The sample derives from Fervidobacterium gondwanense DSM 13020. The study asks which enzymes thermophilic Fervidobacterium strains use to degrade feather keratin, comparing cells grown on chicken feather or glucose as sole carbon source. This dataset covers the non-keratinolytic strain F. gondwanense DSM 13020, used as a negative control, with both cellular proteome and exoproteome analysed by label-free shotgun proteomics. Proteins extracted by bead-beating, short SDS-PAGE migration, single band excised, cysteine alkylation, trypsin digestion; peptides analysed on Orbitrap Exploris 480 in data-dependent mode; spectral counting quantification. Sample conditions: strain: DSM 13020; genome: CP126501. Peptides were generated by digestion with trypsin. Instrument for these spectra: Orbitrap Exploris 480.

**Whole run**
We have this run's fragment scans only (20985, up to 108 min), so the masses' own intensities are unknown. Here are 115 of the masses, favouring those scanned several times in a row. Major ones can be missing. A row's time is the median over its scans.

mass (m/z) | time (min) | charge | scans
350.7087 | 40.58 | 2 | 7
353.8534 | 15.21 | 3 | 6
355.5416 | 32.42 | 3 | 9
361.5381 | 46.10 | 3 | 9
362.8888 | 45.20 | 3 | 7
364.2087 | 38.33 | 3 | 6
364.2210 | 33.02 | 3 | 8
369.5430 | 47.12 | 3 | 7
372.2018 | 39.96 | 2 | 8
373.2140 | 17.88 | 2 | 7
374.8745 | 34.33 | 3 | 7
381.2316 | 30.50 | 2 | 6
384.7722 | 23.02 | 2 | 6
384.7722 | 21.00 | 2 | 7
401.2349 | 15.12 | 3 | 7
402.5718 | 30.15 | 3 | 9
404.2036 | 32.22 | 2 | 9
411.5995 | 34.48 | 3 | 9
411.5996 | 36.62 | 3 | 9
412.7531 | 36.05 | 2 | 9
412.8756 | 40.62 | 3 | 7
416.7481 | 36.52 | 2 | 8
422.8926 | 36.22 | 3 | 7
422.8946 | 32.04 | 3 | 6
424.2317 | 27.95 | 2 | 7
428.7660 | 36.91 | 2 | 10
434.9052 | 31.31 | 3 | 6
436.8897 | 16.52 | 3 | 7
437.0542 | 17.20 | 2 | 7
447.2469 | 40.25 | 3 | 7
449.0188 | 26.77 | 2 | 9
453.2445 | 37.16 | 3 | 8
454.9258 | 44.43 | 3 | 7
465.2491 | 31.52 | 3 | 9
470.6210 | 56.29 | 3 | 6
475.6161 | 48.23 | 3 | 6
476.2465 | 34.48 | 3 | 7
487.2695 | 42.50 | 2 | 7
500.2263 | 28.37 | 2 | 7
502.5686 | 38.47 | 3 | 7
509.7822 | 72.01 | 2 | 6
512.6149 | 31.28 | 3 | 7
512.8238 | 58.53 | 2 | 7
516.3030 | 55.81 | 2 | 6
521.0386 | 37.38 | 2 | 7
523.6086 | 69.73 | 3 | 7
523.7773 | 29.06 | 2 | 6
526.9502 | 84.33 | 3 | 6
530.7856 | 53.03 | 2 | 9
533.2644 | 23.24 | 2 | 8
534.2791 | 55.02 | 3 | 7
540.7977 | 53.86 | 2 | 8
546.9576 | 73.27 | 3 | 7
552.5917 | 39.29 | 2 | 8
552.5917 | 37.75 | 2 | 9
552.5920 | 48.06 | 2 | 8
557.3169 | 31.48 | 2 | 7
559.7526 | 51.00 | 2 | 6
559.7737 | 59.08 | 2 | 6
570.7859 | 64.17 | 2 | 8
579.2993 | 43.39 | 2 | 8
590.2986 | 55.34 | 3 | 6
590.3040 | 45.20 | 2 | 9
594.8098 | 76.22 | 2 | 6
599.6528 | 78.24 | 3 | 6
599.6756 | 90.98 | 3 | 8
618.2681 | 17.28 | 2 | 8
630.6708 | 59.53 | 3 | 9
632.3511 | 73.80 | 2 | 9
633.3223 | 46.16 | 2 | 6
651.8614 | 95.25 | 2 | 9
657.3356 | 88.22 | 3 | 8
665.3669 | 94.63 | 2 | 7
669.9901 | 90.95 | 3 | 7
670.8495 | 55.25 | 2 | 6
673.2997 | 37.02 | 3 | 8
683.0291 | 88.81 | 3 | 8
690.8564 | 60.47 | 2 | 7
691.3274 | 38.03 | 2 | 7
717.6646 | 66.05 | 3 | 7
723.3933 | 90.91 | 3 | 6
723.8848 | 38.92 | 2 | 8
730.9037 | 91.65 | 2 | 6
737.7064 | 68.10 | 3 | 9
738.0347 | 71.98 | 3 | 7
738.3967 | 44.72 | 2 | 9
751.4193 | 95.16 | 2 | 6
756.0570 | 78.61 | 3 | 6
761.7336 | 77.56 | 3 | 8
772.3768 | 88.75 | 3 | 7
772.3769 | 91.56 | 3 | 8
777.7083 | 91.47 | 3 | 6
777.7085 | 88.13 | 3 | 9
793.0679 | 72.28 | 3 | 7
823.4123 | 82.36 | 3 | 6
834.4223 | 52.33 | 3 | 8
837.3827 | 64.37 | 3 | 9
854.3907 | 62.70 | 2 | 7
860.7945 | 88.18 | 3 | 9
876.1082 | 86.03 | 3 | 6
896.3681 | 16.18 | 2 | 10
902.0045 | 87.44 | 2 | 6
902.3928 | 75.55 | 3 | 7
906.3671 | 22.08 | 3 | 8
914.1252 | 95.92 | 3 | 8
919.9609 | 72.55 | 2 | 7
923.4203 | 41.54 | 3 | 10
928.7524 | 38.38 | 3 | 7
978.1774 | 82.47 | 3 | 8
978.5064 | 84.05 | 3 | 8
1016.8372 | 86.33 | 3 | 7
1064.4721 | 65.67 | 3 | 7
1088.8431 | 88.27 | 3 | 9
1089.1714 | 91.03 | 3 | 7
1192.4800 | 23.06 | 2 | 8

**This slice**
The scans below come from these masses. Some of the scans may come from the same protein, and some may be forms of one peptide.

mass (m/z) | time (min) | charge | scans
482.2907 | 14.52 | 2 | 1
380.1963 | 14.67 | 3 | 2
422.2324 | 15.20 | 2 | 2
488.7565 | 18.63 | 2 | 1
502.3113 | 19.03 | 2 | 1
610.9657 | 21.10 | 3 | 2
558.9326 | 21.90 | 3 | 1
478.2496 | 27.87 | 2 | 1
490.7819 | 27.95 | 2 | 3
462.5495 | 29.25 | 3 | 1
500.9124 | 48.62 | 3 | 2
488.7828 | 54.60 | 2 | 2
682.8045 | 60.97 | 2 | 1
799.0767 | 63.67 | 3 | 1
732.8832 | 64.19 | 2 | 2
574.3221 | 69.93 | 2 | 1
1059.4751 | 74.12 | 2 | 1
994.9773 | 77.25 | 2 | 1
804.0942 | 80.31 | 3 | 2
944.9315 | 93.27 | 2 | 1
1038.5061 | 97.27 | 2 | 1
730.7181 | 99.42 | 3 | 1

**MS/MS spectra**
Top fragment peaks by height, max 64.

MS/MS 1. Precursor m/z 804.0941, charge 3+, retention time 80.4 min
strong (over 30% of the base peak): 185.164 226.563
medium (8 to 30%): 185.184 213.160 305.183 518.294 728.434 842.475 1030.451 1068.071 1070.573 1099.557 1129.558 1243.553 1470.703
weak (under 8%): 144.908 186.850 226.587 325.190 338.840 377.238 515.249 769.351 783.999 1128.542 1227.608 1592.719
Fragment matches: 305.183 = y3 +TGK | 518.294 = y5 +NV | 728.434 = y7 +PL | 842.475 = y8 +N | 1070.573 = y10 +DL | 1099.557 = y21^2+ | 213.160 = b2 +IV | 1128.542 = b11 | 185.164 = a2 | 325.190 = internal-LNP
Likeliest peptide: IVSGGTDTHLM[Oxidation]LVDLNPLNVTGK (good, 90%)
From: Serine hydroxymethyltransferase (glyA, A0A1M7SDR7)

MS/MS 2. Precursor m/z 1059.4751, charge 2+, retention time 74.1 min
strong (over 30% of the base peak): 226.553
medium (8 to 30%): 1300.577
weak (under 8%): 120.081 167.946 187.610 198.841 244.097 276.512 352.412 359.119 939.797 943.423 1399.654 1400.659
Fragment matches: 943.423 = y8 | 1300.577 = y11 +DEI | 1399.654 = y12 +V | 120.081 = immonium F | 1400.659 = y12 isotope
Likeliest peptide: FNDDQVVDEINNYGANYK (tentative, 60%)
From: DUF4350 domain-containing protein (SAMN02745226_00470, A0A1M7S4X4), if the peptide is right

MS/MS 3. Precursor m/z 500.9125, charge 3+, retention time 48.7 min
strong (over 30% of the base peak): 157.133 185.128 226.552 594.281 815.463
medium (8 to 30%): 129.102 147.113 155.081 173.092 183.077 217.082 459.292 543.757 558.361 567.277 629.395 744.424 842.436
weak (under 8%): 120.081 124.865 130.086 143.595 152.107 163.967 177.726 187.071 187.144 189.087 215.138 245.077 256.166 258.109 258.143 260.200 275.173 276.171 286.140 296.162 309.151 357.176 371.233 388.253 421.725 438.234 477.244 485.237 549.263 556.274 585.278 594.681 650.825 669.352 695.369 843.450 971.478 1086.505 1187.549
Fragment matches: 147.113 = y1 +K | 275.173 = y2 +Q | 438.234 = y3 +Y | 567.277 = y4 +E | 695.369 = y5 +K | 842.436 = y6 +F | 421.725 = y6^2+ | 971.478 = y7 +E | 1086.505 = y8 +D | 543.757 = y8^2+ | 1187.549 = y9 +T | 594.281 = y9^2+ | 650.825 = y10^2+ +L | 129.102 = y1-18 | 130.086 = y1-17 | 258.143 = y2-17 | 549.263 = y4-18 | 477.244 = y7-18^2+ | 585.278 = y9-18^2+ | 183.077 = b2-18 | 296.162 = b3-18 | 173.092 = a2 | 120.081 = immonium F
Likeliest peptide: EALTDEFKEYQK (firm, 99%)
From: Serine hydroxymethyltransferase (glyA, A0A1M7SDR7)
Likely also present: ALADAVAQIK, 2+, precursor 500.30. Ions: 185.128 = b2 | 256.166 = b3 | 388.253 = y3 | 459.292 = y4 | 558.361 = y5 | 629.395 = y6 | 744.424 = y7 | 815.463 = y8

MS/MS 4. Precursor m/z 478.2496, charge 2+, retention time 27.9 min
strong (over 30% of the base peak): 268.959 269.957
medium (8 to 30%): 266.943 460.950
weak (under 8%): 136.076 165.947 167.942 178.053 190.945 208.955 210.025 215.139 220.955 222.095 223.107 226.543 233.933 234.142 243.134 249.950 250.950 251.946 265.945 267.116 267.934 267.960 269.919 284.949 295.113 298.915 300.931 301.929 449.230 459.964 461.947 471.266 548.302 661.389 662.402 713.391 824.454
Fragment matches: 234.142 = y2 +SK | 449.230 = y4 +SQ | 548.302 = y5 +V | 661.389 = y6 +I | 824.454 = y7 +Y | 295.113 = b2 +MY | 267.116 = a2 | 136.076 = immonium Y
Likeliest peptide: MYIVSQSK (good, 90%)
From: DUF4350 domain-containing protein (SAMN02745226_00470, A0A1M7S4X4)

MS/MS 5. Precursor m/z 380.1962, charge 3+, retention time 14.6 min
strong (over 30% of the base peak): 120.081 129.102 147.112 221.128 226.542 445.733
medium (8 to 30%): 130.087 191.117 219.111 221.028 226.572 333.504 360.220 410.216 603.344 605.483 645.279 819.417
Fragment matches: 147.112 = y1 +K | 360.220 = y3 +NV | 603.344 = y5 +DK | 819.417 = y7 +SE | 410.216 = y7^2+ | 445.733 = y8^2+ +A | 129.102 = y1-18 | 130.087 = y1-17 | 221.128 = a2 | 191.117 = internal-FA-28 | 219.111 = internal-FA | 120.081 = immonium F
Likeliest peptide: TFASEDKNVK (firm, 99%)
From: DUF4350 domain-containing protein (SAMN02745226_00470, A0A1M7S4X4)

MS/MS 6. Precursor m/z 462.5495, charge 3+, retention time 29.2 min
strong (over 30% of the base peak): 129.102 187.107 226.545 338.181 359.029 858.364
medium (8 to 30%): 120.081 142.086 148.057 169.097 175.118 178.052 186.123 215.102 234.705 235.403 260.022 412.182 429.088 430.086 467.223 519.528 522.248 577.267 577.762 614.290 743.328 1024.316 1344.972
Fragment matches: 175.118 = y1 +R | 338.181 = y2 +Y | 467.223 = y3 +E | 614.290 = y4 +F | 743.328 = y5 +E | 858.364 = y6 +D | 215.102 = b2 +DV | 577.267 = y9-18^2+ | 577.762 = y9-17^2+ | 187.107 = a2 | 186.123 = internal-GK | 120.081 = immonium F
Likeliest peptide: DVQGKDEFEYR (firm, 99%)
From: DUF4350 domain-containing protein (SAMN02745226_00470, A0A1M7S4X4)

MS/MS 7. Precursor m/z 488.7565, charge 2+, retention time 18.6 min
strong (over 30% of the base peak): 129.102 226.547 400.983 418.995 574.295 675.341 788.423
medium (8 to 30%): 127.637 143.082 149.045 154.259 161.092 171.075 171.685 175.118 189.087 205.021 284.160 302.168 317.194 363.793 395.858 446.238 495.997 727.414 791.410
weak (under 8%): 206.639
Fragment matches: 175.118 = y1 +R | 317.194 = y3 +AA | 446.238 = y4 +E | 574.295 = y5 +Q | 675.341 = y6 +T | 788.423 = y7 +L | 189.087 = b2 +TS | 302.168 = b3 +L | 171.075 = b2-18 | 284.160 = b3-18 | 161.092 = a2 | 143.082 = internal-AA
Likeliest peptide: TSLTQEAAR (firm, 99%)
From: DUF4350 domain-containing protein (SAMN02745226_00470, A0A1M7S4X4)

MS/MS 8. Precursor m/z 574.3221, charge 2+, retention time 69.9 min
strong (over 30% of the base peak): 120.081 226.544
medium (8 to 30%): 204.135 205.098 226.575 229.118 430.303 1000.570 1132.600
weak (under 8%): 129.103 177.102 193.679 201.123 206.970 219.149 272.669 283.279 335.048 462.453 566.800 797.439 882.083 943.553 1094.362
Fragment matches: 204.135 = y2 +GK | 430.303 = y4 +LL | 943.553 = y9 | 1000.570 = y10 +G | 205.098 = b2 +FG | 129.103 = y1-18 | 177.102 = a2 | 201.123 = internal-EV-28 | 229.118 = internal-EV | 120.081 = immonium F
Likeliest peptide: FGDGEVILLGK (good, 90%)
From: DUF4350 domain-containing protein (SAMN02745226_00470, A0A1M7S4X4)

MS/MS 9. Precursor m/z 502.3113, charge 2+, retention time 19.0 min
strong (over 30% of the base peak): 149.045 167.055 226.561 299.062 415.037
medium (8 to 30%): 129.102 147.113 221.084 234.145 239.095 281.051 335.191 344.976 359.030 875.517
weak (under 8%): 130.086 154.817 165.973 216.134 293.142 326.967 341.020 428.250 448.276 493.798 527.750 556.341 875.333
Fragment matches: 147.113 = y1 +K | 234.145 = y2 +S | 335.191 = y3 +T | 448.276 = y4 +I | 875.517 = y9 | 556.341 = b6 | 129.102 = y1-18 | 130.086 = y1-17 | 216.134 = y2-18 | 493.798 = prec-17^2+
Likeliest peptide: KGGTLVITSK (firm, 99%)
From: DUF4350 domain-containing protein (SAMN02745226_00470, A0A1M7S4X4)

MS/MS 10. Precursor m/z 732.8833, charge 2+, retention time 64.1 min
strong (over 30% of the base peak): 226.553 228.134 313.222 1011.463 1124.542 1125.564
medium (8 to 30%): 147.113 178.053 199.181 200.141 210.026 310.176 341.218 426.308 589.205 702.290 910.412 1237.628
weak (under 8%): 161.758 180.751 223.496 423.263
Fragment matches: 147.113 = y1 +K | 310.176 = y2 +Y | 423.263 = y3 +I | 910.412 = y7 | 1011.463 = y8 +T | 1124.542 = y9 +L | 1237.628 = y10 +I | 228.134 = b3 +GGL | 341.218 = b4 +I | 200.141 = a3 | 313.222 = a4
Likeliest peptide: GGLILTNDEEIYK (firm, 99%)
From: Serine hydroxymethyltransferase (glyA, A0A1M7SDR7)

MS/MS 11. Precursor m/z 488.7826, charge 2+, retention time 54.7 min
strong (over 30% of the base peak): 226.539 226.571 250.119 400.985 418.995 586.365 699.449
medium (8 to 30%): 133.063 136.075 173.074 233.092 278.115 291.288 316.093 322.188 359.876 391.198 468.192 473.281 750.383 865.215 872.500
Fragment matches: 473.281 = y4 | 586.365 = y5 +L | 699.449 = y6 +I | 278.115 = b2 +NY | 391.198 = b3 +I | 250.119 = a2 | 136.075 = immonium Y
Likeliest peptide: NYILALNR (fair, 65%)
From: DUF4350 domain-containing protein (SAMN02745226_00470, A0A1M7S4X4), if the peptide is right

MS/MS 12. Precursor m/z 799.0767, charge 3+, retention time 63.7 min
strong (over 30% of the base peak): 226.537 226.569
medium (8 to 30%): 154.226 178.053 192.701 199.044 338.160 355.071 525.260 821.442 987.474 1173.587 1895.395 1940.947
Fragment matches: 525.260 = y4 | 987.474 = y8 | 1173.587 = y10 +SV | 821.442 = b8
Likeliest peptide: VGPEKPNVSQSVSVSFDIYNTK (tentative, 60%)
From: DUF4350 domain-containing protein (SAMN02745226_00470, A0A1M7S4X4), if the peptide is right

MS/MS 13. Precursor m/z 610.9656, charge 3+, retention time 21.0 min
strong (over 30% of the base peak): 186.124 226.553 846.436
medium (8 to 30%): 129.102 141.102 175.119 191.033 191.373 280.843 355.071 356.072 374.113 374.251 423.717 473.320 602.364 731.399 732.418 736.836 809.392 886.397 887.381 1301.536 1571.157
Fragment matches: 175.119 = y1 +R | 374.251 = y3 +AK | 473.320 = y4 +V | 602.364 = y5 +E | 731.399 = y6 +E | 846.436 = y7 +D | 423.717 = y7^2+ | 809.392 = y14^2+ | 886.397 = b8 | 736.836 = y13-17^2+ | 186.124 = a2
Likeliest peptide: NVKDEEGNVDEEVAKR (firm, 99%)
From: Serine hydroxymethyltransferase (glyA, A0A1M7SDR7)

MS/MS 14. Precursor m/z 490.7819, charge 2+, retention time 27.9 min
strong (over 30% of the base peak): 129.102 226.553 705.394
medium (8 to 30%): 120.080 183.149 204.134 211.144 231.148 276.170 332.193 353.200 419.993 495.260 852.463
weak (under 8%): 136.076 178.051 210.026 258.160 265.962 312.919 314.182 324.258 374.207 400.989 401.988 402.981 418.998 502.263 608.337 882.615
Fragment matches: 204.134 = y2 +GK | 332.193 = y3 +Q | 495.260 = y4 +Y | 608.337 = y5 +L | 705.394 = y6 +P | 353.200 = y6^2+ | 852.463 = y7 +F | 276.170 = b2 +KF | 129.102 = y1-18 | 314.182 = y3-18 | 258.160 = b2-18 | 374.207 = internal-PLY | 502.263 = internal-PLYQ | 120.080 = immonium F | 136.076 = immonium Y
Likeliest peptide: KFPLYQGK (firm, 99%)
From: Serine hydroxymethyltransferase (glyA, A0A1M7SDR7)

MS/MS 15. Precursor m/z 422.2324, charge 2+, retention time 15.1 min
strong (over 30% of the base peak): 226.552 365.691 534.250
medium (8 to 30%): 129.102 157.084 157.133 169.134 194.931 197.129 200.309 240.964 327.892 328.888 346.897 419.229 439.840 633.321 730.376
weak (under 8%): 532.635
Fragment matches: 419.229 = y4 | 534.250 = y5 +N[Deamidated] | 633.321 = y6 +V | 730.376 = y7 +P | 365.691 = y7^2+ | 129.102 = y1-18
Likeliest peptide: IPVN[Deamidated]GQSK (good, 95%)
From: DUF4350 domain-containing protein (SAMN02745226_00470, A0A1M7S4X4)

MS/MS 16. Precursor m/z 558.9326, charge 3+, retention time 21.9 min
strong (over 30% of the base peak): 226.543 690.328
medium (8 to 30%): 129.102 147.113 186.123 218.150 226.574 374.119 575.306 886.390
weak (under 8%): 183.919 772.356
Compared with scan 13, the neutral mass is about 156.10 Da lighter. The peaks in common include scan 13's b8. Moved by the same mass: scan 13's y3 to 218.150 (y2 here), y6 to 575.306 (y5 here), y7 to 690.328 (y6 here).
Fragment matches: 147.113 = y1 +K | 218.150 = y2 +A | 575.306 = y5 +EEV | 690.328 = y6 +D | 772.356 = b7 | 886.390 = b8 +N | 129.102 = y1-18 | 186.123 = a2 | 374.119 = internal-DEE
Likeliest peptide: NVKDEEGNVDEEVAK (good, 90%)
From: Serine hydroxymethyltransferase (glyA, A0A1M7SDR7)

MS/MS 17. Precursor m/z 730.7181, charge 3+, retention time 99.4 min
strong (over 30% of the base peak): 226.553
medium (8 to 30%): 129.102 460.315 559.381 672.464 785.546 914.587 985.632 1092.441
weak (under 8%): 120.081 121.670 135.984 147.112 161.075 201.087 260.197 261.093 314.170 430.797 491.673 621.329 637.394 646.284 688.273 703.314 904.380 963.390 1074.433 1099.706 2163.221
Fragment matches: 147.112 = y1 +K | 260.197 = y2 +L | 460.315 = y4 +TV | 559.381 = y5 +V | 672.464 = y6 +I | 785.546 = y7 +L | 914.587 = y8 +E | 985.632 = y9 +A | 703.314 = b6 | 963.390 = b8 +ME | 1092.441 = b9 +E | 129.102 = y1-18 | 1074.433 = b9-18 | 161.075 = a2 | 314.170 = internal-EIA
Likeliest peptide: GMKEEQMEEIAELIVTVLK (firm, 99%)
From: Serine hydroxymethyltransferase (glyA, A0A1M7SDR7)

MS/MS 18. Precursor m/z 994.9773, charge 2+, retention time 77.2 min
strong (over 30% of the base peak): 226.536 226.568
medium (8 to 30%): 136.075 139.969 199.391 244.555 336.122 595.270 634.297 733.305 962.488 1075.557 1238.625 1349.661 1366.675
Fragment matches: 634.297 = y6 | 962.488 = y9 +NTI | 1075.557 = y10 +I | 1238.625 = y11 +Y | 1366.675 = y12 +Q | 1349.661 = y12-17 | 733.305 = b7-18 | 136.075 = immonium Y
Likeliest peptide: STGYDVQYINTIDSLDGK (good, 90%)
From: DUF4350 domain-containing protein (SAMN02745226_00470, A0A1M7S4X4)

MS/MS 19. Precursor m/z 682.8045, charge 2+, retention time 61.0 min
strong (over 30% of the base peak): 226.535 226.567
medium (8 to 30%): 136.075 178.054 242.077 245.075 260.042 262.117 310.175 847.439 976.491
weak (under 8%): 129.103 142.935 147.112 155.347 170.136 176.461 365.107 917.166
Fragment matches: 147.112 = y1 +K | 310.175 = y2 +Y | 847.439 = y6 | 976.491 = y7 +E | 129.103 = y1-18 | 242.077 = b3-18 | 136.075 = immonium Y
Likeliest peptide: GSDEEYFNIYK (good, 90%)
From: DUF4350 domain-containing protein (SAMN02745226_00470, A0A1M7S4X4)

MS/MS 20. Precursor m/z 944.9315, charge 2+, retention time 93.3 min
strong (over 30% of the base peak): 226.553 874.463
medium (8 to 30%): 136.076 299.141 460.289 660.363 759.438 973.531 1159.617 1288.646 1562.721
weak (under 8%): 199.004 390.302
Fragment matches: 460.289 = y4 | 660.363 = y6 +AE | 759.438 = y7 +V | 874.463 = y8 +D | 973.531 = y9 +V | 1159.617 = y10 +W | 1288.646 = y11 +E | 1562.721 = y14 +GGC[Carbamidomethyl] | 299.141 = a2 | 136.076 = immonium Y
Likeliest peptide: YYGGC[Carbamidomethyl]EWVDVAETLAR (firm, 99%)
From: Serine hydroxymethyltransferase (glyA, A0A1M7SDR7)

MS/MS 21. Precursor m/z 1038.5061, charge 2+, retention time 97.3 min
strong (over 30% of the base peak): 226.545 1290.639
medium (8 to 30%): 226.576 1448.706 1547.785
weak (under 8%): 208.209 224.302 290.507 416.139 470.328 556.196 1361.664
Fragment matches: 1290.639 = y11 | 1361.664 = y12 +A | 1448.706 = y13 +S | 1547.785 = y14 +V | 416.139 = b4
Likeliest peptide: DGNEIVSAPVWFEAESGIR (good, 90%)
From: DUF4350 domain-containing protein (SAMN02745226_00470, A0A1M7S4X4)

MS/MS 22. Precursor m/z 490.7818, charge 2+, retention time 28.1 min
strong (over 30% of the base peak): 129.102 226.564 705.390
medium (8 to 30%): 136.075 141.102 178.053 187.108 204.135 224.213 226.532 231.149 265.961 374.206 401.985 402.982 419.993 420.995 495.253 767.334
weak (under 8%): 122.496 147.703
The same precursor as scan 14 and at about the same time. Recurring here: that scan's y2, y4 and y6.
Fragment matches: 204.135 = y2 +GK | 495.253 = y4 +YQ | 705.390 = y6 +PL | 129.102 = y1-18 | 187.108 = y2-17 | 374.206 = internal-PLY | 136.075 = immonium Y
Likeliest peptide: KFPLYQGK (good, 90%)
From: Serine hydroxymethyltransferase (glyA, A0A1M7SDR7)

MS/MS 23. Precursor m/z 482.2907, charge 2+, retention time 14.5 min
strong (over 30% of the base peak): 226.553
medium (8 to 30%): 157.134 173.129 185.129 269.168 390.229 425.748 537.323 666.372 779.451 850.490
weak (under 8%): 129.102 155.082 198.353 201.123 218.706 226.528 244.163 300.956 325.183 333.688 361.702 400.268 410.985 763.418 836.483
Fragment matches: 244.163 = y2 +PK | 400.268 = y3 +R | 537.323 = y4 +H | 269.168 = y4^2+ | 666.372 = y5 +E | 333.688 = y5^2+ | 779.451 = y6 +L | 390.229 = y6^2+ | 850.490 = y7 +A | 425.748 = y7^2+ | 185.129 = b2 +LA | 129.102 = y1-18 | 157.134 = a2
Likeliest peptide: LALEHRPK (firm, 99%)
From: Serine hydroxymethyltransferase (glyA, A0A1M7SDR7)

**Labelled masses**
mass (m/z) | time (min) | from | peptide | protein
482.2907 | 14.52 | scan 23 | LALEHRPK | glyA
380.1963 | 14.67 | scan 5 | TFASEDKNVK | DUF4350 domain-containing protein (A0A1M7S4X4)
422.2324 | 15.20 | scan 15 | IPVN[Deamidated]GQSK | DUF4350 domain-containing protein (A0A1M7S4X4)
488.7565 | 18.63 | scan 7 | TSLTQEAAR | DUF4350 domain-containing protein (A0A1M7S4X4)
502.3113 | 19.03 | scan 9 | KGGTLVITSK | DUF4350 domain-containing protein (A0A1M7S4X4)
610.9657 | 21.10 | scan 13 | NVKDEEGNVDEEVAKR | glyA
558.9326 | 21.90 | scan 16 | NVKDEEGNVDEEVAK | glyA
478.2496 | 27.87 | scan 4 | MYIVSQSK | DUF4350 domain-containing protein (A0A1M7S4X4)
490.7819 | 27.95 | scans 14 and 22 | KFPLYQGK | glyA
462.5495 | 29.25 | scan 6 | DVQGKDEFEYR | DUF4350 domain-containing protein (A0A1M7S4X4)
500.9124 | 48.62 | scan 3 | EALTDEFKEYQK | glyA
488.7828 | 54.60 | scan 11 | NYILALNR (uncertain) | DUF4350 domain-containing protein (A0A1M7S4X4), if the peptide is right
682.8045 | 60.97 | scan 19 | GSDEEYFNIYK | DUF4350 domain-containing protein (A0A1M7S4X4)
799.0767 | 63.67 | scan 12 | VGPEKPNVSQSVSVSFDIYNTK (uncertain) | DUF4350 domain-containing protein (A0A1M7S4X4), if the peptide is right
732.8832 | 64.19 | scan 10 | GGLILTNDEEIYK | glyA
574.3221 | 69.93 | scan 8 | FGDGEVILLGK | DUF4350 domain-containing protein (A0A1M7S4X4)
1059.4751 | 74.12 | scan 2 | FNDDQVVDEINNYGANYK (uncertain) | DUF4350 domain-containing protein (A0A1M7S4X4), if the peptide is right
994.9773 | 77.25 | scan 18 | STGYDVQYINTIDSLDGK | DUF4350 domain-containing protein (A0A1M7S4X4)
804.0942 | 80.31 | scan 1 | IVSGGTDTHLM[Oxidation]LVDLNPLNVTGK | glyA
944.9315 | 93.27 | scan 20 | YYGGC[Carbamidomethyl]EWVDVAETLAR | glyA
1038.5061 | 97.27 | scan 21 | DGNEIVSAPVWFEAESGIR | DUF4350 domain-containing protein (A0A1M7S4X4)
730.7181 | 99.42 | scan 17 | GMKEEQMEEIAELIVTVLK | glyA

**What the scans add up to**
- Scans 1, 3, 10, 13, 14, 16, 17, 20, 22 and 23: 9 peptides of Serine hydroxymethyltransferase (glyA, A0A1M7SDR7). These scans cover residues 61-76, 159-166, 234-246, 274-285, 305-327, 369-403 and 414-421 of its 425 residues.
- Scans 4, 5, 6, 7, 8, 9, 15, 18, 19 and 21: 10 peptides of DUF4350 domain-containing protein (SAMN02745226_00470, A0A1M7S4X4). These scans cover residues 77-93, 248-257, 295-302, 308-318, 338-356, 533-543, 602-619, 643-652 and 748-758 of its 783 residues. Scans 2, 11 and 12 may belong here too.